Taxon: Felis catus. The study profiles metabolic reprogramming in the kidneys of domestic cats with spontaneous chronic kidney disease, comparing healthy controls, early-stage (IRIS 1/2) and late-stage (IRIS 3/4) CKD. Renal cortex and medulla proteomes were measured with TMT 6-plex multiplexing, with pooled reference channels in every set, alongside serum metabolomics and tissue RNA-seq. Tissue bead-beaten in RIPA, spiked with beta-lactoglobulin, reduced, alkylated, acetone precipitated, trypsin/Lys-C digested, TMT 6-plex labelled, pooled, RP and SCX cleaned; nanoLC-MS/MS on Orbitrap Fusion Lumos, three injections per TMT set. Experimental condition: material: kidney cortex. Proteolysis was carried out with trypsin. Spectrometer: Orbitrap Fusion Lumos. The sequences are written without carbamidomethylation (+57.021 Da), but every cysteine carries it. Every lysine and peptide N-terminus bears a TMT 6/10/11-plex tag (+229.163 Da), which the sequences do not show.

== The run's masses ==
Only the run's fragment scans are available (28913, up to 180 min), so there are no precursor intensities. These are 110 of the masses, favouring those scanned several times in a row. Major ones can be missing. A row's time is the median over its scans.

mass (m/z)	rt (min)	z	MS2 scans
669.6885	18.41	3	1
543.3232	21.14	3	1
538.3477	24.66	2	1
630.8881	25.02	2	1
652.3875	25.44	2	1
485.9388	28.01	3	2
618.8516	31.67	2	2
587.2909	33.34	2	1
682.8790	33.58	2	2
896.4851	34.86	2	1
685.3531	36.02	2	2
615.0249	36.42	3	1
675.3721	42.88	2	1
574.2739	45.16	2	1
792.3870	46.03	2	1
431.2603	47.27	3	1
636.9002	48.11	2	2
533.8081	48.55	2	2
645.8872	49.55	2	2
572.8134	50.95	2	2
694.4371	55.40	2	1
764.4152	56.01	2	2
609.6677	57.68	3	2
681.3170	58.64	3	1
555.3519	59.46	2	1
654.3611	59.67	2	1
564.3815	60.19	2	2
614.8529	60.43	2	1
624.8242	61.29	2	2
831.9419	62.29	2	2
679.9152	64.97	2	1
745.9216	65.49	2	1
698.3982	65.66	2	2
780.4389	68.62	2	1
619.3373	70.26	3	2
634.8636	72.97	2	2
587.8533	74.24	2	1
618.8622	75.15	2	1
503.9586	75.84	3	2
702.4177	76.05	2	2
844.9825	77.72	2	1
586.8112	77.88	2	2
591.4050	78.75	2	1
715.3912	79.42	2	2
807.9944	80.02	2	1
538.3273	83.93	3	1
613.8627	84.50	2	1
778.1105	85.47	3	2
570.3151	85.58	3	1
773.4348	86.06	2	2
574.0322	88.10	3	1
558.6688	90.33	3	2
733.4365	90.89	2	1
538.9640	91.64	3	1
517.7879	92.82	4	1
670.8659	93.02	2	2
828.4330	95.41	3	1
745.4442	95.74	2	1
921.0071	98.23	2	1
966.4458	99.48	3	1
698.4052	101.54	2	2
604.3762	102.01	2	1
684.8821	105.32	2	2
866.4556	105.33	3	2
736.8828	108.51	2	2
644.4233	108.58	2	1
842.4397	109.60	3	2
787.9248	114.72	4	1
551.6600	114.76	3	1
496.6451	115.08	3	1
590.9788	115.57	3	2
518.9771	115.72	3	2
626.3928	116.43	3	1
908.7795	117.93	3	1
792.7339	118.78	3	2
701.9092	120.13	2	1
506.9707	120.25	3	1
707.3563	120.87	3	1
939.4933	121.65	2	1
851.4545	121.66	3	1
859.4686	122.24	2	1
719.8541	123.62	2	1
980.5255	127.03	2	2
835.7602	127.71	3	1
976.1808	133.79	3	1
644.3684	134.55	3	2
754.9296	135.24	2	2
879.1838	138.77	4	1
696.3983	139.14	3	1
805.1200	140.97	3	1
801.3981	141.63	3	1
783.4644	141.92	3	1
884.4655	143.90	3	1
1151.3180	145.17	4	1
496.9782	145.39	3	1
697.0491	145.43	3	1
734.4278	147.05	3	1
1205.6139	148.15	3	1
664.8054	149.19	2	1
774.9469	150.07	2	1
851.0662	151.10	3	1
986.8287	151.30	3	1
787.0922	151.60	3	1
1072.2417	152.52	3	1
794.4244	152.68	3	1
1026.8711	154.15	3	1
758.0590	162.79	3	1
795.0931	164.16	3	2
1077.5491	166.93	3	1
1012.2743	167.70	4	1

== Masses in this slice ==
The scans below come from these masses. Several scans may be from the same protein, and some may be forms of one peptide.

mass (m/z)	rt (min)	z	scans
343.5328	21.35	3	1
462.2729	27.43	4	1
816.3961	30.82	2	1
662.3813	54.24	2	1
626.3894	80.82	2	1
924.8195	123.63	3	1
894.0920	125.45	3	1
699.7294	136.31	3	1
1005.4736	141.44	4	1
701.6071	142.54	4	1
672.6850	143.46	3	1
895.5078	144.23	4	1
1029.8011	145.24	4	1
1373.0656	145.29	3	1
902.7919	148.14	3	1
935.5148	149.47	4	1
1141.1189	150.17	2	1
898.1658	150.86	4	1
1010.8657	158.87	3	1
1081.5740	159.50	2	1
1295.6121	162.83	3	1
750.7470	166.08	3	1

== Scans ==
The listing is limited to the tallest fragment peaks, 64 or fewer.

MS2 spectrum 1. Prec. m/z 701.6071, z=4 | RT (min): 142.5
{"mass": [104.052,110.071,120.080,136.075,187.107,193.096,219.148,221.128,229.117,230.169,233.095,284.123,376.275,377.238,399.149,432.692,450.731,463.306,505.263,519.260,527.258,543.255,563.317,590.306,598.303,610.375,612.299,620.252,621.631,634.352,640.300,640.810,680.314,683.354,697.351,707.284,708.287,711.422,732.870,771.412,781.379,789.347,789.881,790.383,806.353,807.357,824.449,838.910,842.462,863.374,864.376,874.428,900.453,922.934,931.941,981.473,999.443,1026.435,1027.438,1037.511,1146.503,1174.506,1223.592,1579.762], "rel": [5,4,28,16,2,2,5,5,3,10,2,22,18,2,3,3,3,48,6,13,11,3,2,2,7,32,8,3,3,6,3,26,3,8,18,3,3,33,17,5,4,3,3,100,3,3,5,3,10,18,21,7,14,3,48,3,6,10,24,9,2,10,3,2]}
Assigned peaks: 376.28 y1 | 463.31 y2 | 610.38 y3 | 711.42 y4 | 842.46 y5 | 377.24 b1 | 563.32 b2 | 634.35 b3 | 771.41 b4 | 900.45 b5 | 450.73 b5++ | 1037.51 b6 | 519.26 b6++ | 1223.59 b7 | 612.30 b7++ | 640.81 b8++ | 697.35 b9++ | 732.87 b10++ | 1579.76 b11 | 790.38 b11++ | 527.26 b11+++ | 838.91 b12++ | 874.43 b13++ | 931.94 b14++ | 621.63 b14+++ | 981.47 b15++ | 824.45 y5-H2O | 781.38 b11-H2O++ | 922.93 b14-H2O++ | 233.10 int. MT | 284.12 int. ADP | 399.15 int. DPAD | 104.05 imm M | 110.07 imm H | 120.08 imm F | 230.17 cleaved tag
Best candidate: FWAHEHWGLADPADVMTFSK - near certain
Source protein: 4-aminobutyrate aminotransferase, mitochondrial (ABAT, A0ABI7WPM3)

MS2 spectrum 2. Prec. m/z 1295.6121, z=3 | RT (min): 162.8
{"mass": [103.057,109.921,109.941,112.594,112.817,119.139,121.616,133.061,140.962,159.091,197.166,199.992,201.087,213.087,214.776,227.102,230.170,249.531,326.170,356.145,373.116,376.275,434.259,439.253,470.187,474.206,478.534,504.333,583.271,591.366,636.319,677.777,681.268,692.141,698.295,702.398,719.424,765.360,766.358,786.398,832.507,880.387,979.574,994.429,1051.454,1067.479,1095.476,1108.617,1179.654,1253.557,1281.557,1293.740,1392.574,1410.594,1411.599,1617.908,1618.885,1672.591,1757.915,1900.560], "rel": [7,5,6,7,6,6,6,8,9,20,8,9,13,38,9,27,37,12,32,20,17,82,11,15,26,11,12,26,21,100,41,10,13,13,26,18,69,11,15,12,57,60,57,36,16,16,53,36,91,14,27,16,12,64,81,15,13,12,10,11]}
Assigned peaks: 376.28 y1 | 504.33 y2 | 591.37 y3 | 719.42 y4 | 832.51 y5 | 979.57 y6 | 1108.62 y7 | 1179.65 y8 | 1617.91 y12 | 434.26 b2 | 636.32 b4 | 765.36 b5 | 880.39 b6 | 994.43 b7 | 1095.48 b8 | 1281.56 b9 | 1410.59 b10 | 702.40 y4-NH3 | 1067.48 a8 | 1253.56 a9 | 201.09 int. AE | 213.09 int. PD | 227.10 int. EP | 326.17 int. PDL | 356.15 int. EPE | 373.12 int. DCP | 439.25 int. PDLI | 470.19 int. PEEN | 583.27 int. PEENL | 698.30 int. PEENLD | 159.09 imm W | 230.17 cleaved tag | 1411.60 b10 isotope
Best candidate: GFSDEDNTWEPEENLDCPDLIAEFLQSQK - near certain
Source protein: a variant or close relative of Chromobox 3 (CBX3, A0ABI7XN01)

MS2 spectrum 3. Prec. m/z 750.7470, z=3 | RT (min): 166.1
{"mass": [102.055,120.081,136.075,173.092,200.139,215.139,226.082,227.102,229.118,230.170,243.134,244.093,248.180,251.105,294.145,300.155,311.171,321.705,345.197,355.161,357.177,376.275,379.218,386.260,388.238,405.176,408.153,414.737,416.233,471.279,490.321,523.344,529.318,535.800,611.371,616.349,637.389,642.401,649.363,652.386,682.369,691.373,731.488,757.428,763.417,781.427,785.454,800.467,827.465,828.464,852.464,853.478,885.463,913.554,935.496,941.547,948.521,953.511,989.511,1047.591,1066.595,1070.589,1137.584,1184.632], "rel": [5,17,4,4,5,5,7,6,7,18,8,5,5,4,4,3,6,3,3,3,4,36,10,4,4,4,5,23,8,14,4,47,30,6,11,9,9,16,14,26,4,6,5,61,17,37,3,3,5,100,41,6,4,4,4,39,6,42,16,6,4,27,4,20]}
Assigned peaks: 376.28 y1 | 523.34 y2 | 652.39 y3 | 781.43 y4 | 852.46 y5 | 953.51 y6 | 1066.60 y7 | 345.20 b1 | 416.23 b2 | 529.32 b3 | 642.40 b4 | 757.43 b5 | 828.46 b6 | 941.55 b7 | 1070.59 b8 | 1184.63 b9 | 763.42 y4-H2O | 935.50 y6-H2O | 388.24 a2 | 800.47 a6 | 913.55 a7 | 173.09 int. TA | 215.14 int. LT | 226.08 int. EN-H2O | 229.12 int. LD | 243.13 int. LE | 244.09 int. EN | 300.16 int. LDA | 357.18 int. LEN | 102.06 imm E | 120.08 imm F | 230.17 cleaved tag
Best candidate: DAILDALENLTAEEFK - near certain
Source protein: PYD and CARD domain containing (PYCARD, A0ABI7YZT8)

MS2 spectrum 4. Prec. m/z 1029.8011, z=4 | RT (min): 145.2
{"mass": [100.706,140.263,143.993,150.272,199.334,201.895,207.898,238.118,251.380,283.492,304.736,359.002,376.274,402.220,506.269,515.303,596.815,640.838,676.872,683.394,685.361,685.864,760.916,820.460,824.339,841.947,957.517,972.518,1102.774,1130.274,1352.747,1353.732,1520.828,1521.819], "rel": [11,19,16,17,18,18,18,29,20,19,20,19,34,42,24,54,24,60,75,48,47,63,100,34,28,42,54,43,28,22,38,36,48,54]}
Assigned peaks: 376.27 y1 | 820.46 y5 | 957.52 y6 | 1352.75 y10 | 676.87 y10++ | 1520.83 y12 | 760.92 y12++ | 402.22 b2 | 515.30 b3 | 683.39 b5 | 972.52 b8 | 1521.82 y12 isotope
Best candidate: GDIPASTTGPTAAAQIISAAGDTLSVPAPAVQHEESVK - toss-up
Source protein: MICOS complex subunit MIC60 (IMMT, A0ABI7VZU1), if the peptide is right

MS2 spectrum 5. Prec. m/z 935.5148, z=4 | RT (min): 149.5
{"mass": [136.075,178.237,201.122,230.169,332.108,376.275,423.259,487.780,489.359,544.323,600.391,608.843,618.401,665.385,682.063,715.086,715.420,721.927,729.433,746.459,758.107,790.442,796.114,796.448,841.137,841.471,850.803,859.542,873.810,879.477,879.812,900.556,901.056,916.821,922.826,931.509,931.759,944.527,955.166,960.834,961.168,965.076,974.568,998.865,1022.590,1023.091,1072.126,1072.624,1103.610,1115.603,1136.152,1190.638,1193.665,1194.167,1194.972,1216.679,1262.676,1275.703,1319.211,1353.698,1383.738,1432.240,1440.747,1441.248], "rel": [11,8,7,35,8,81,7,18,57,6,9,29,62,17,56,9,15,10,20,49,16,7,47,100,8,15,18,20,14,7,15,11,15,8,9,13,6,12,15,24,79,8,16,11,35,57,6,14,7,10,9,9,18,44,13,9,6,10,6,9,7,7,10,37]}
Assigned peaks: 376.28 y1 | 489.36 y2 | 618.40 y3 | 746.46 y4 | 859.54 y5 | 1103.61 y7 | 1190.64 y8 | 1353.70 y9 | 423.26 b3++ | 487.78 b4++ | 544.32 b5++ | 1216.68 b6 | 608.84 b6++ | 665.39 b7++ | 721.93 b8++ | 900.56 b9++ | 965.08 b10++ | 1022.59 b11++ | 682.06 b11+++ | 1072.13 b12++ | 715.09 b12+++ | 1136.15 b13++ | 1193.67 b14++ | 796.11 b14+++ | 879.48 b16+++ | 1440.75 b18++ | 960.83 b18+++ | 600.39 y3-H2O | 729.43 y4-NH3 | 1432.24 b18-NH3++ | 332.11 int. SED | 715.42 int. LKED | 136.08 imm Y | 230.17 cleaved tag | 796.45 b14+++ isotope | 879.81 b16+++ isotope | 901.06 b9++ isotope | 961.17 b18+++ isotope | 1023.09 b11++ isotope | 1072.62 b12++ isotope | 1194.17 b14++ isotope
Best candidate: EKEELELLKEDVQDYSEDLQEIK - near certain
Source protein: Mitochondrial proton/calcium exchanger protein (LETM1, A0ABI7YK53)

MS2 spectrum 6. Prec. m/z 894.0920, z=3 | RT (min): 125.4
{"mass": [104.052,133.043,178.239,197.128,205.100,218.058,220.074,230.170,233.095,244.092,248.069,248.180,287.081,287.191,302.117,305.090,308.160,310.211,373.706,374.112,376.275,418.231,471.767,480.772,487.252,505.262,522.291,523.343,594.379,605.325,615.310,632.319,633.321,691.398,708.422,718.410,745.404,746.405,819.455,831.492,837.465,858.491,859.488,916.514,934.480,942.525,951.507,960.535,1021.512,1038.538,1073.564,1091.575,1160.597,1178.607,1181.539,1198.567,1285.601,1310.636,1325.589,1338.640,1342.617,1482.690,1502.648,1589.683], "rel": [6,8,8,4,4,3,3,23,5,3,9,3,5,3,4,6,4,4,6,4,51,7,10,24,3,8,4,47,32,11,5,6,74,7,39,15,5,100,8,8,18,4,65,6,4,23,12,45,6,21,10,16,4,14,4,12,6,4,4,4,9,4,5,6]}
Assigned peaks: 376.28 y1 | 523.34 y2 | 594.38 y3 | 708.42 y4 | 837.47 y5 | 951.51 y6 | 1038.54 y7 | 1198.57 y8 | 1285.60 y9 | 1342.62 y10 | 1502.65 y11 | 1589.68 y12 | 287.19 b1 | 418.23 b2 | 505.26 b3 | 633.32 b4 | 746.41 b5 | 859.49 b6 | 960.54 b7 | 1091.58 b8 | 1178.61 b9 | 1338.64 b10 | 1482.69 b12 | 691.40 y4-NH3 | 819.46 y5-H2O | 934.48 y6-NH3 | 1021.51 y7-NH3 | 1181.54 y8-NH3 | 1325.59 y10-NH3 | 487.25 b3-H2O | 615.31 b4-H2O | 942.53 b7-H2O | 1073.56 b8-H2O | 1160.60 b9-H2O | 605.33 a4 | 718.41 a5 | 831.49 a6 | 1310.64 a10 | 205.10 int. TM-CO | 218.06 int. CG | 220.07 int. SC-CO | 233.10 int. TM | 244.09 int. NE | 248.07 int. SC | 287.08 int. SCG-H2O | 305.09 int. SCG | 104.05 imm M | 133.04 imm C(cam) | 230.17 cleaved tag
Best candidate: GMSQLITMSCGSCSNENAFK - near certain
Source protein: 4-aminobutyrate aminotransferase, mitochondrial (ABAT, A0ABI7WPM3)

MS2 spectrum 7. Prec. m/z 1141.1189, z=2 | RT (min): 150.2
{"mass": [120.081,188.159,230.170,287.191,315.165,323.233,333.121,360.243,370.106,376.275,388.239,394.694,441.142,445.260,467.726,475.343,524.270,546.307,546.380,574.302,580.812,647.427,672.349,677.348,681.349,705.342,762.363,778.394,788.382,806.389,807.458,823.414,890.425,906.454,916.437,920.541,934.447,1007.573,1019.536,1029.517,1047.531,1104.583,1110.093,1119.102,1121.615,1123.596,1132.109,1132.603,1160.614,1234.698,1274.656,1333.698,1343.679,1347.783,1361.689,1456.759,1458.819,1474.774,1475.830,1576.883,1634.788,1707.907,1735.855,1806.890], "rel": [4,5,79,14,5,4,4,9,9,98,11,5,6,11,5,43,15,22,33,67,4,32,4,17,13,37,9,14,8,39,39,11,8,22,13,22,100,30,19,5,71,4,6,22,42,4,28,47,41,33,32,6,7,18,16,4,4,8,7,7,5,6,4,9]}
Assigned peaks: 376.28 y1 | 475.34 y2 | 546.38 y3 | 647.43 y4 | 807.46 y5 | 920.54 y6 | 1007.57 y7 | 1121.62 y8 | 1234.70 y9 | 1347.78 y10 | 1475.83 y11 | 1576.88 y12 | 287.19 b1 | 388.24 b2 | 445.26 b3 | 574.30 b4 | 705.34 b5 | 806.39 b6 | 934.45 b7 | 1047.53 b8 | 1160.61 b9 | 1274.66 b10 | 1361.69 b11 | 1474.77 b12 | 1735.86 b14 | 1806.89 b15 | 1104.58 y8-NH3 | 1458.82 y11-NH3 | 788.38 b6-H2O | 916.44 b7-H2O | 1029.52 b8-H2O | 1343.68 b11-H2O | 1456.76 b12-H2O | 360.24 a2 | 546.31 a4 | 677.35 a5 | 778.39 a6 | 906.45 a7 | 1019.54 a8 | 1333.70 a11 | 1132.11 precursor-H2O++ | 1132.60 precursor-NH3++ | 315.17 int. LNS | 333.12 int. CTA | 230.17 cleaved tag
Best candidate: GTGEMTQLLNSLCTAVK - near certain
Source protein: Fructose-1,6-bisphosphatase 1 (FBP1, A0ABI7WF20)

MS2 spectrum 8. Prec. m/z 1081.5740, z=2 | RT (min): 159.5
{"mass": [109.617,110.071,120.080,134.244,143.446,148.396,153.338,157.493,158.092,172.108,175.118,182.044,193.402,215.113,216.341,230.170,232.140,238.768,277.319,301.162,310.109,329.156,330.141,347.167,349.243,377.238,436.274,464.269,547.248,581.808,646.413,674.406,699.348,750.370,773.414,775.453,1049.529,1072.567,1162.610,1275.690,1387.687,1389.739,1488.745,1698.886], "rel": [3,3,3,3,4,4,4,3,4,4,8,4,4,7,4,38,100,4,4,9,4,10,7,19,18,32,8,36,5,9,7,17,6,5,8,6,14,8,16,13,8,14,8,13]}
Assigned peaks: 175.12 y1 | 232.14 y2 | 347.17 y3 | 547.25 y5 | 773.41 y7 | 1387.69 y12 | 1488.75 y13 | 1698.89 y15 | 377.24 b1 | 464.27 b2 | 674.41 b4 | 775.45 b5 | 1049.53 b7 | 1162.61 b8 | 1275.69 b9 | 1389.74 b10 | 158.09 y1-NH3 | 215.11 y2-NH3 | 329.16 y3-H2O | 330.14 y3-NH3 | 349.24 a1 | 436.27 a2 | 646.41 a4 | 1072.57 precursor-H2O++ | 699.35 int. PLTCNL | 120.08 imm F | 230.17 cleaved tag
Best candidate: FSPLTCNLINLLAEN(deam)GR - near certain
Source protein: ATP synthase peripheral stalk subunit OSCP, mitochondrial (ATP5PO, A0ABI7YNG7)

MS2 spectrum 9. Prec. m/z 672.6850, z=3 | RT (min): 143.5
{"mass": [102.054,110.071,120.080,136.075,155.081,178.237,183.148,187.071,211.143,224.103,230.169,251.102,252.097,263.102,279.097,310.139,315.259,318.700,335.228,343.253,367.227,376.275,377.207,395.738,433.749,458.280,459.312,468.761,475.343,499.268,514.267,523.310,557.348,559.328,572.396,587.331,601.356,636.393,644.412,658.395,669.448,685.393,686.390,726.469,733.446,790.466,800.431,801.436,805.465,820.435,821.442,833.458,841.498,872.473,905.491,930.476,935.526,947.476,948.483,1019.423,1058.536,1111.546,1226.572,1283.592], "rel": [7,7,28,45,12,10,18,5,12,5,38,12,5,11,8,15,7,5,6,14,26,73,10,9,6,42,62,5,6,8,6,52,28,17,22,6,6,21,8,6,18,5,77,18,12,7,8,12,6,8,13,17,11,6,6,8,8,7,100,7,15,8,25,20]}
Assigned peaks: 376.28 y1 | 523.31 y2 | 636.39 y3 | 318.70 y3++ | 733.45 y4 | 367.23 y4++ | 790.47 y5 | 395.74 y5++ | 905.49 y6 | 343.25 b1 | 458.28 b2 | 557.35 b3 | 686.39 b4 | 833.46 b5 | 948.48 b6 | 1111.55 b7 | 1226.57 b8 | 1283.59 b9 | 459.31 y2-CH4SO | 572.40 y3-CH4SO | 669.45 y4-CH4SO | 335.23 y4-CH4SO++ | 726.47 y5-CH4SO | 841.50 y6-CH4SO | 930.48 b6-H2O | 315.26 a1 | 658.40 a4 | 805.47 a5 | 155.08 int. GP | 183.15 int. PL-CO | 211.14 int. PL | 251.10 int. DY-CO | 263.10 int. FD | 279.10 int. DY | 102.05 imm E | 120.08 imm F | 136.08 imm Y | 230.17 cleaved tag
Best candidate: IDVEFDYDGPLM(ox)K - near certain
Source protein: 4-aminobutyrate aminotransferase, mitochondrial (ABAT, A0ABI7WPM3)

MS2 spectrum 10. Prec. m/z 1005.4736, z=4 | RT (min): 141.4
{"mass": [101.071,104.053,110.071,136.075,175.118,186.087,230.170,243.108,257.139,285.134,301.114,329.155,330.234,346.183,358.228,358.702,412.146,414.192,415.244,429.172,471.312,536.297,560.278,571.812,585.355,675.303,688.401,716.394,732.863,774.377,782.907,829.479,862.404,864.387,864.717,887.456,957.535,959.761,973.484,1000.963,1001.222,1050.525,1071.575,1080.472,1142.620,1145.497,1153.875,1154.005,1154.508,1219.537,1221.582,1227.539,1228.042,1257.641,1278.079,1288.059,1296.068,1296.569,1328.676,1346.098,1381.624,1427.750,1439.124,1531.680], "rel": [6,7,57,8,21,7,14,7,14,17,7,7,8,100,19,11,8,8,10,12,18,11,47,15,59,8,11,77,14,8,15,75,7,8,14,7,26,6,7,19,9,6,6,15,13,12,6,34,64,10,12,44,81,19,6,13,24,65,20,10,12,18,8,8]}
Assigned peaks: 175.12 y1 | 346.18 y3 | 560.28 y5 | 675.30 y6 | 774.38 y7 | 887.46 y8 | 1050.53 y9 | 1221.58 y11 | 732.86 y13++ | 1080.47 y18++ | 1154.01 y19++ | 1227.54 y20++ | 1296.07 y21++ | 864.39 y21+++ | 358.23 b1 | 471.31 b2 | 585.36 b3 | 716.39 b4 | 829.48 b5 | 957.54 b6 | 1071.58 b7 | 1142.62 b8 | 1257.64 b9 | 1328.68 b10 | 1427.75 b11 | 782.91 b12++ | 329.16 y3-NH3 | 1145.50 y19-NH3++ | 330.23 a1 | 688.40 a4 | 1000.96 precursor-NH3++++ | 186.09 int. NA | 243.11 int. QN | 257.14 int. HF-CO | 285.13 int. HF | 301.11 int. NAD | 429.17 int. QNAD | 101.07 imm Q | 104.05 imm M | 110.07 imm H | 136.08 imm Y | 230.17 cleaved tag | 864.72 y21+++ isotope | 1001.22 precursor-NH3++++ isotope | 1154.51 y19++ isotope | 1228.04 y20++ isotope | 1296.57 y21++ isotope
Best candidate: QLNMIQNADAVHFFCNYEESRGNYLVDVDGNR as its M+1 isotope - toss-up / QLNMIQNADAVHFFCN(deam)YEESRGNYLVDVDGNR - long shot
The 1 Da shift has two readings: isotope or deamidation.
Source protein: 4-aminobutyrate aminotransferase, mitochondrial (ABAT, A0ABI7WPM3), if the peptide is right

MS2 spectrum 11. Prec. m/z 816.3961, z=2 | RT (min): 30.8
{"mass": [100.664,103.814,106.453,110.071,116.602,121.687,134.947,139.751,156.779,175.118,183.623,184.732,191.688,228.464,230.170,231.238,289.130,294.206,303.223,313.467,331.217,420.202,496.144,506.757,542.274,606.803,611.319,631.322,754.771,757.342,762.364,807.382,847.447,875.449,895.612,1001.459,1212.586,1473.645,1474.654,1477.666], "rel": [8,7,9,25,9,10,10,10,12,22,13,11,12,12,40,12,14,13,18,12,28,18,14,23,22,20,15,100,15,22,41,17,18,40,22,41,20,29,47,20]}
Assigned peaks: 175.12 y1 | 420.20 y3 | 757.34 y6 | 1001.46 y8 | 331.22 b1 | 631.32 b4 | 762.36 b5 | 875.45 b6 | 506.76 b7++ | 542.27 b8++ | 1212.59 b9 | 606.80 b9++ | 289.13 y2-NH3 | 303.22 a1 | 807.38 precursor-H2O++ | 110.07 imm H | 230.17 cleaved tag
Best candidate: TANDMIHAENMR - near certain
Source protein: FERM domain-containing protein (MSN, A0ABI7X2K5)

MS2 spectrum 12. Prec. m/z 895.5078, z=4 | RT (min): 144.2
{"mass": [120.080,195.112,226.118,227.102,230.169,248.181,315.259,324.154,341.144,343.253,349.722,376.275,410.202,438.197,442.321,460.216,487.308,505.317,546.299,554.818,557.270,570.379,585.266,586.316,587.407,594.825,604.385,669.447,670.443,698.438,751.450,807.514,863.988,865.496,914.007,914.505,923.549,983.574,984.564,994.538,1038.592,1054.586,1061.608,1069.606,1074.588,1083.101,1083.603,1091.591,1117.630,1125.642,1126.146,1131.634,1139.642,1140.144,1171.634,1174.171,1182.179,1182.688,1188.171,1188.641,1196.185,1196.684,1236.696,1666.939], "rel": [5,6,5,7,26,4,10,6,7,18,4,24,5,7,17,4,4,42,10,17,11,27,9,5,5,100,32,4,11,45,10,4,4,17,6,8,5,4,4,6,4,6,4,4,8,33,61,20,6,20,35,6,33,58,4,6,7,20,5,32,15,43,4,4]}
Assigned peaks: 376.28 y1 | 505.32 y2 | 604.39 y3 | 751.45 y4 | 865.50 y5 | 994.54 y6 | 1091.59 y7 | 546.30 y7++ | 1188.64 y8 | 594.83 y8++ | 343.25 b1 | 442.32 b2 | 570.38 b3 | 698.44 b4 | 923.55 b6 | 914.01 b14++ | 1054.59 b17++ | 1083.10 b18++ | 1139.64 b19++ | 1196.19 b20++ | 487.31 y2-H2O | 586.32 y8-NH3++ | 315.26 a1 | 670.44 a4 | 195.11 int. PP | 226.12 int. QP | 227.10 int. PE | 324.15 int. PPE | 341.14 int. PEN | 438.20 int. PPEN | 585.27 int. PPENF | 120.08 imm F | 230.17 cleaved tag | 914.51 b14++ isotope | 1083.60 b18++ isotope | 1140.14 b19++ isotope
Best candidate: LVQQPQNASTFINRPALGILPPENFVEK - near certain
Source protein: 4-aminobutyrate aminotransferase, mitochondrial (ABAT, A0ABI7WPM3)

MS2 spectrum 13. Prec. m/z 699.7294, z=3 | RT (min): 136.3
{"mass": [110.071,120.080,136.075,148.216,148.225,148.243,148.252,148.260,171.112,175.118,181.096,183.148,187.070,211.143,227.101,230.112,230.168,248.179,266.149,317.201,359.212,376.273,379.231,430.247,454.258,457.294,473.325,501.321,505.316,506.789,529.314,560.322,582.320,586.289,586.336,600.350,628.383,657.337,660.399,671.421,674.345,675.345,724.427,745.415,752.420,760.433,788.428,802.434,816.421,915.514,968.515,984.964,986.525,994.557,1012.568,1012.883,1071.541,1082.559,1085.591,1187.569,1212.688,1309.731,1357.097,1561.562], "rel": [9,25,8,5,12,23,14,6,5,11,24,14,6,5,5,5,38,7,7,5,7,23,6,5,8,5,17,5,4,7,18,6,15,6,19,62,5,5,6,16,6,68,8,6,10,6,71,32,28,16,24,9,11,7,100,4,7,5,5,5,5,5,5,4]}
Assigned peaks: 175.12 y1 | 745.42 y7 | 802.43 y8 | 915.51 y9 | 1012.57 y10 | 506.79 y10++ | 1212.69 y12 | 1309.73 y13 | 560.32 b4 | 675.35 b5 | 788.43 b6 | 986.53 b8 | 1085.59 b9 | 994.56 y10-H2O | 657.34 b5-H2O | 968.52 b8-H2O | 760.43 a6 | 171.11 int. LG | 183.15 int. LP-CO | 187.07 int. AD | 211.14 int. LP | 230.11 int. ASA | 230.17 cleaved tag
Best candidate: TASADLPTVPLGSAVEAIR - near certain
Source protein: MICOS complex subunit MIC60 (IMMT, A0ABI7VZU1)

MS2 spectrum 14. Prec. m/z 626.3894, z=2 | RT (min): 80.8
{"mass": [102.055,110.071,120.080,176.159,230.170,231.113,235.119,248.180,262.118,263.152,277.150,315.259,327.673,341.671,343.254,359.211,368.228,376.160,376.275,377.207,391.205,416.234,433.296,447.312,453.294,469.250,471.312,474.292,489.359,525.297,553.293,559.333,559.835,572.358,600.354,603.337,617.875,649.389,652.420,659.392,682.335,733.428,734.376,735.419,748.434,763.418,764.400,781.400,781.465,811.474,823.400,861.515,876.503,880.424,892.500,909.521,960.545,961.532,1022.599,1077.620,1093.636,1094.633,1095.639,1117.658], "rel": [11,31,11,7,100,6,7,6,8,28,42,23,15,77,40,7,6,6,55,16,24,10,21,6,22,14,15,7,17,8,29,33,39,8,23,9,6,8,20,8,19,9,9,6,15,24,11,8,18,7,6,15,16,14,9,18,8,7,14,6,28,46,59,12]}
Assigned peaks: no ion series assigned
Best candidate: unknown

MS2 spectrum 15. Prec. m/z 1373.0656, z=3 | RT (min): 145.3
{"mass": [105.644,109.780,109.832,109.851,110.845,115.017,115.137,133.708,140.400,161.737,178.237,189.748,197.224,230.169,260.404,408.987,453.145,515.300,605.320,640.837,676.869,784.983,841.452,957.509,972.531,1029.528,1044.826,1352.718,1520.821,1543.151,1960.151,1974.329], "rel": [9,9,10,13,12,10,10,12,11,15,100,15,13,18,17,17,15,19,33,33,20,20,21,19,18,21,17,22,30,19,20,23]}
Assigned peaks: 957.51 y6 | 1352.72 y10 | 676.87 y10++ | 1520.82 y12 | 515.30 b3 | 972.53 b8 | 1029.53 b9 | 230.17 cleaved tag
Best candidate: GDIPASTTGPTAAAQIISAAGDTLSVPAPAVQHEESVK as its M+1 isotope - toss-up
Source protein: MICOS complex subunit MIC60 (IMMT, A0ABI7VZU1), if the peptide is right

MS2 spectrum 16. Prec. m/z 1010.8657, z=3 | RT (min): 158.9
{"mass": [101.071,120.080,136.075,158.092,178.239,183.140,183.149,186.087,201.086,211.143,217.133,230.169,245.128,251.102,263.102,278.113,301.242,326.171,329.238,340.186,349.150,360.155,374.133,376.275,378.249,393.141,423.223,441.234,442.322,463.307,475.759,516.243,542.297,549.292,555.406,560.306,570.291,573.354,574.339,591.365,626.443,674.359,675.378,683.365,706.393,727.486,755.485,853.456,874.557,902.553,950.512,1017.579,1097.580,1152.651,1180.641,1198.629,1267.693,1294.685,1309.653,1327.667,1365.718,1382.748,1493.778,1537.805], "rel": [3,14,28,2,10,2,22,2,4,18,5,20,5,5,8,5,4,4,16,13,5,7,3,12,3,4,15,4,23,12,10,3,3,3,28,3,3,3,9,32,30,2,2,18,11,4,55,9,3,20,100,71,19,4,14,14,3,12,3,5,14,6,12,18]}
Assigned peaks: 376.28 y1 | 463.31 y2 | 591.37 y3 | 706.39 y4 | 853.46 y5 | 950.51 y6 | 475.76 y6++ | 1097.58 y7 | 549.29 y7++ | 1198.63 y8 | 1327.67 y9 | 1537.81 y11 | 329.24 b1 | 442.32 b2 | 555.41 b3 | 626.44 b4 | 755.49 b5 | 902.55 b6 | 1017.58 b7 | 1180.64 b8 | 1294.69 b9 | 1365.72 b10 | 1493.78 b11 | 573.35 y3-H2O | 574.34 y3-NH3 | 1309.65 y9-H2O | 301.24 a1 | 727.49 a5 | 874.56 a6 | 1152.65 a8 | 158.09 int. NA-CO | 183.15 int. PL-CO | 186.09 int. NA | 201.09 int. AE | 211.14 int. PL | 217.13 int. FP-CO | 245.13 int. FP | 263.10 int. FD | 278.11 int. YN | 340.19 int. PLE | 349.15 int. YNA | 360.16 int. PFD | 393.14 int. DYN | 441.23 int. PLET | 101.07 imm Q | 120.08 imm F | 136.08 imm Y | 230.17 cleaved tag
Best candidate: VILAEFDYNAQPLETFPFDQSK - near certain
Source protein: FAD/NAD(P)-binding domain-containing protein (CBLIF, A0ABI7X8H4)

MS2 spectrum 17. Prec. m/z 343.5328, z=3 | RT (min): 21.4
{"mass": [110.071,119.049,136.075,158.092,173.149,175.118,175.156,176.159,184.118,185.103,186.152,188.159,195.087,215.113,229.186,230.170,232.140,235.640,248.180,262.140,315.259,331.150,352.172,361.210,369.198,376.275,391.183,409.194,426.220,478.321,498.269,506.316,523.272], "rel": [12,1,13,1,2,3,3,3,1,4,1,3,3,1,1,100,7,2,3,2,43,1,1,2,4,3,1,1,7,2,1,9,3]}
Assigned peaks: 175.12 y1 | 232.14 y2 | 369.20 y3 | 185.10 y3++ | 426.22 y4 | 523.27 y5 | 262.14 y5++ | 506.32 b2 | 158.09 y1-NH3 | 215.11 y2-NH3 | 352.17 y3-NH3 | 409.19 y4-NH3 | 315.26 a1 | 478.32 a2 | 195.09 int. GH | 110.07 imm H | 136.08 imm Y | 230.17 cleaved tag
Best candidate: IYPGHGR - near certain
Source protein: Large ribosomal subunit protein eL24 (RPL24, Q66WF5)

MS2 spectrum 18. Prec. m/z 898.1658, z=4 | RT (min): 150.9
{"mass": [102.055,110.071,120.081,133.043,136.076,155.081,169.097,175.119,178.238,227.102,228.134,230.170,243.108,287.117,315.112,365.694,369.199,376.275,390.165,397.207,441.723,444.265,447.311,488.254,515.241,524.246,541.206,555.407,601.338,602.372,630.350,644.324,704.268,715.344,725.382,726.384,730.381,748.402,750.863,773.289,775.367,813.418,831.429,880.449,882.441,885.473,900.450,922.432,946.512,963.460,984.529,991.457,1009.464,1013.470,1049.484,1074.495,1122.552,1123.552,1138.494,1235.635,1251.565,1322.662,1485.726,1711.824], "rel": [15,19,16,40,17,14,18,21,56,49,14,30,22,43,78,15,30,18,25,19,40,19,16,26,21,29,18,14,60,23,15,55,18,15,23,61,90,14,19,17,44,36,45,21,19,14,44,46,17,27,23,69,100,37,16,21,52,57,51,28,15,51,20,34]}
Assigned peaks: 175.12 y1 | 369.20 y3 | 644.32 y6 | 775.37 y7 | 922.43 y8 | 1009.46 y9 | 1122.55 y10 | 1235.64 y11 | 1322.66 y12 | 1485.73 y13 | 1711.82 y15 | 1013.47 y18++ | 488.25 b2 | 601.34 b3 | 730.38 b4 | 831.43 b5 | 991.46 b6 | 1138.49 b7 | 813.42 b5-H2O | 1074.50 b7-CH4SO | 963.46 a6 | 155.08 int. PG | 169.10 int. AP | 227.10 int. PE | 228.13 int. IN | 243.11 int. NQ | 315.11 int. PGC | 390.17 int. PEY | 541.21 int. PGCPE | 704.27 int. PGCPEY | 102.06 imm E | 110.07 imm H | 120.08 imm F | 133.04 imm C(cam) | 136.08 imm Y | 230.17 cleaved tag | 1123.55 y10 isotope
Best candidate: EELETCM(ox)INQAPGCPEYSILSFMGAFHGR - near certain
Source protein: 4-aminobutyrate aminotransferase, mitochondrial (ABAT, A0ABI7WPM3)

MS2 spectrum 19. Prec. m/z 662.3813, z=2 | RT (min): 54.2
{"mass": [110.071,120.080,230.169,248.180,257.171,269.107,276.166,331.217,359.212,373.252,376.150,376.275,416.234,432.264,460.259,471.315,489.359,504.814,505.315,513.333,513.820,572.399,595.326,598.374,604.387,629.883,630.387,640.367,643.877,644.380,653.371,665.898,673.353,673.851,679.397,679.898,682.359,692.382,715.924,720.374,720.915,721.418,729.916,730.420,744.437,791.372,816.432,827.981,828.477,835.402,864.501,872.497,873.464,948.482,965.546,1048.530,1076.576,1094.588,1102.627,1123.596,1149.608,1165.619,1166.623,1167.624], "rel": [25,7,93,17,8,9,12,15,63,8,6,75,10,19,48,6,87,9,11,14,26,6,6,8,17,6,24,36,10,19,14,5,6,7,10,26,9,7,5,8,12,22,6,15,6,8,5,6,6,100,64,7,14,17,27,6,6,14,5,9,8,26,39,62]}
Assigned peaks: 376.28 y1 | 489.36 y2 | 604.39 y3 | 864.50 y5 | 965.55 y6 | 359.21 b1 | 460.26 b2 | 720.37 b4 | 835.40 b5 | 948.48 b6 | 331.22 a1 | 432.26 a2 | 692.38 a4 | 653.37 precursor-H2O++ | 376.15 int. PYD | 230.17 cleaved tag
Best candidate: ETPYDIK - very likely
Source protein: Epithelial cell adhesion molecule (EPCAM, A0ABI7X5K1)

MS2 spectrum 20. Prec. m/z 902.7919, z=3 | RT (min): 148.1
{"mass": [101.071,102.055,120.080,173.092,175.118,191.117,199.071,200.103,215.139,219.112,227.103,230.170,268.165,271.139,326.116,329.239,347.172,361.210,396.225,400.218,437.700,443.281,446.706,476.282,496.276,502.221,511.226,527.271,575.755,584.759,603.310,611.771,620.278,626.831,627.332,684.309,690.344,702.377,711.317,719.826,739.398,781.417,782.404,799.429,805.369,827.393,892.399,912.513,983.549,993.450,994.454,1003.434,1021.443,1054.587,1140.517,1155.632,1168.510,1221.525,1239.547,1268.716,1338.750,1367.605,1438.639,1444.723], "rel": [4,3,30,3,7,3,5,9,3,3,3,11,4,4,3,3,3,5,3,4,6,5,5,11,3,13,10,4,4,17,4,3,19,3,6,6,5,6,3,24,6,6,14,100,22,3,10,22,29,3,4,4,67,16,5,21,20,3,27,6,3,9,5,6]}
Assigned peaks: 175.12 y1 | 476.28 y4 | 702.38 y6 | 799.43 y7 | 400.22 y7++ | 912.51 y8 | 983.55 y9 | 1054.59 y10 | 1155.63 y11 | 1268.72 y12 | 329.24 b1 | 443.28 b2 | 603.31 b3 | 690.34 b4 | 805.37 b5 | 892.40 b6 | 1021.44 b7 | 1168.51 b8 | 1239.55 b9 | 1367.61 b10 | 1438.64 b11 | 781.42 y7-H2O | 782.40 y7-NH3 | 1003.43 b7-H2O | 993.45 a7 | 1140.52 a8 | 173.09 int. TA | 191.12 int. FA-CO | 200.10 int. AQ | 215.14 int. LT | 219.11 int. FA | 227.10 int. PE | 271.14 int. AQA | 347.17 int. FAQ | 101.07 imm Q | 102.06 imm E | 120.08 imm F | 230.17 cleaved tag
Best candidate: VNCSDSEFAQALTAAIPPESLTR - near certain
Source protein: MICOS complex subunit MIC60 (IMMT, A0ABI7VZU1)

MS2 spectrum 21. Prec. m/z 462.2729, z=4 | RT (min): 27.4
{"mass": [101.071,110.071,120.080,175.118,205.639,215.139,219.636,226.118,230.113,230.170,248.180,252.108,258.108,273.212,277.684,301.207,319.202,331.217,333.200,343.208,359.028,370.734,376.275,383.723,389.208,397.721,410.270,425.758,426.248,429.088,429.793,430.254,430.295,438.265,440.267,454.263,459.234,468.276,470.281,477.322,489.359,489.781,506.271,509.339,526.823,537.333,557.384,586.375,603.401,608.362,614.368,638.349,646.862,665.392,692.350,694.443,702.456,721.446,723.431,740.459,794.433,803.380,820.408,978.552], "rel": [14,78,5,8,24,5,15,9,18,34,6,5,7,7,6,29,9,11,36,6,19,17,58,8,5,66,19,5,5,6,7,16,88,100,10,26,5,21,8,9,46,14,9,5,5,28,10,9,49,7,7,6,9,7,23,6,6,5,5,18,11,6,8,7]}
Assigned peaks: 376.28 y1 | 489.36 y2 | 603.40 y3 | 740.46 y4 | 370.73 y4++ | 470.28 y6++ | 526.82 y7++ | 301.21 b1 | 438.27 b2 | 219.64 b2++ | 537.33 b3 | 665.39 b4 | 333.20 b4++ | 794.43 b5 | 397.72 b5++ | 454.26 b6++ | 978.55 b7 | 489.78 b7++ | 586.38 y3-NH3 | 723.43 y4-NH3 | 426.25 y5-NH3++ | 646.86 y9-NH3++ | 389.21 b5-NH3++ | 273.21 a1 | 410.27 a2 | 509.34 a3 | 230.11 int. QE-CO | 252.11 int. HN | 258.11 int. QE | 101.07 imm Q | 110.07 imm H | 230.17 cleaved tag
Best candidate: AHVQEIAQHNLK - near certain
Source protein: Ribosome receptor lysine/proline rich domain-containing protein (KTN1, A0ABI7YP03)

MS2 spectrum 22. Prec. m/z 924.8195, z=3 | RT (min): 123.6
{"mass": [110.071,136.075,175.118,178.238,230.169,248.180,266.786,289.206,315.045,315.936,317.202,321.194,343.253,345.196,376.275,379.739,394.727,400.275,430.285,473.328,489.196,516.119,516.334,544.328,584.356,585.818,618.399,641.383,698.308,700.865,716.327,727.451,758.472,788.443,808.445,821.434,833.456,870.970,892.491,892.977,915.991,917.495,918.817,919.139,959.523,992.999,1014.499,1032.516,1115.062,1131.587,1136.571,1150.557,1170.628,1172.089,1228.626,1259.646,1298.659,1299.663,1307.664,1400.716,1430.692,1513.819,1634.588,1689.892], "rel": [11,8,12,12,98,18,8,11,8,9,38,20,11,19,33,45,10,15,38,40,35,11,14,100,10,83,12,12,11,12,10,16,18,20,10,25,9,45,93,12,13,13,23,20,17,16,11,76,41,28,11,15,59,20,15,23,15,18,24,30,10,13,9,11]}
Assigned peaks: 376.28 y1 | 473.33 y2 | 758.47 y4 | 379.74 y4++ | 1170.63 y8 | 585.82 y8++ | 1299.66 y9 | 1400.72 y10 | 700.87 y10++ | 821.43 y12++ | 870.97 y13++ | 993.00 y15++ | 1115.06 y17++ | 1172.09 y18++ | 1228.63 y19++ | 317.20 b1 | 430.29 b2 | 544.33 b3 | 641.38 b4 | 788.44 b5 | 917.50 b6 | 1032.52 b7 | 1131.59 b8 | 1259.65 b9 | 1150.56 b18++ | 584.36 y3-H2O | 1014.50 b7-H2O | 289.21 a1 | 516.33 a3 | 918.82 precursor-H2O+++ | 919.14 precursor-NH3+++ | 489.20 int. PFED | 698.31 int. PEADRE | 716.33 int. PFEDVQ | 230.17 cleaved tag
Best candidate: SLNPFEDVQITEPEADREPK - near certain
Source protein: RAB11 family interacting protein 1 (RAB11FIP1, A0ABI7XWJ8)

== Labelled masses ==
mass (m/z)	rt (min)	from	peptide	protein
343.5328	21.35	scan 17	IYPGHGR	RPL24
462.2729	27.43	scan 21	AHVQEIAQHNLK	KTN1
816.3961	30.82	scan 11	TANDMIHAENMR	MSN
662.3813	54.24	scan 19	ETPYDIK	EPCAM
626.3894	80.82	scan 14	unlabelled	-
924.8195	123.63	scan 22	SLNPFEDVQITEPEADREPK	RAB11FIP1
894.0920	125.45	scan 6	GMSQLITMSCGSCSNENAFK	ABAT
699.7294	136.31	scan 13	TASADLPTVPLGSAVEAIR	IMMT
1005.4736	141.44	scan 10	QLNMIQNADAVHFFCNYEESRGNYLVDVDGNR as its M+1 isotope (uncertain)	ABAT, if the peptide is right
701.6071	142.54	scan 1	FWAHEHWGLADPADVMTFSK	ABAT
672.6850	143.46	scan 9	IDVEFDYDGPLM(ox)K	ABAT
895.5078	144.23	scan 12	LVQQPQNASTFINRPALGILPPENFVEK	ABAT
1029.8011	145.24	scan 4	GDIPASTTGPTAAAQIISAAGDTLSVPAPAVQHEESVK (uncertain)	IMMT, if the peptide is right
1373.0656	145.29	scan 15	GDIPASTTGPTAAAQIISAAGDTLSVPAPAVQHEESVK as its M+1 isotope (uncertain)	IMMT, if the peptide is right
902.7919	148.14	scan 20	VNCSDSEFAQALTAAIPPESLTR	IMMT
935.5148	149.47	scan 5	EKEELELLKEDVQDYSEDLQEIK	LETM1
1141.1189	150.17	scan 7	GTGEMTQLLNSLCTAVK	FBP1
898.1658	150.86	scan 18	EELETCM(ox)INQAPGCPEYSILSFMGAFHGR	ABAT
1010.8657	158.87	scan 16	VILAEFDYNAQPLETFPFDQSK	CBLIF
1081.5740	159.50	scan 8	FSPLTCNLINLLAEN(deam)GR	ATP5PO
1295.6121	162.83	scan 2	GFSDEDNTWEPEENLDCPDLIAEFLQSQK	a variant or close relative of CBX3
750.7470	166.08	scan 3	DAILDALENLTAEEFK	PYCARD

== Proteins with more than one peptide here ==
- Scans 1, 6, 9, 12 and 18: 5 peptides of 4-aminobutyrate aminotransferase, mitochondrial (ABAT, A0ABI7WPM3). These scans cover residues 35-47, 115-142, 154-173, 192-220 and 338-357 of its 584 residues. Scan 10 may belong here too.
- Scans 13 and 20: 2 peptides of MICOS complex subunit MIC60 (IMMT, A0ABI7VZU1). These scans cover residues 581-622 of its 757 residues. Scans 4 and 15 may belong here too.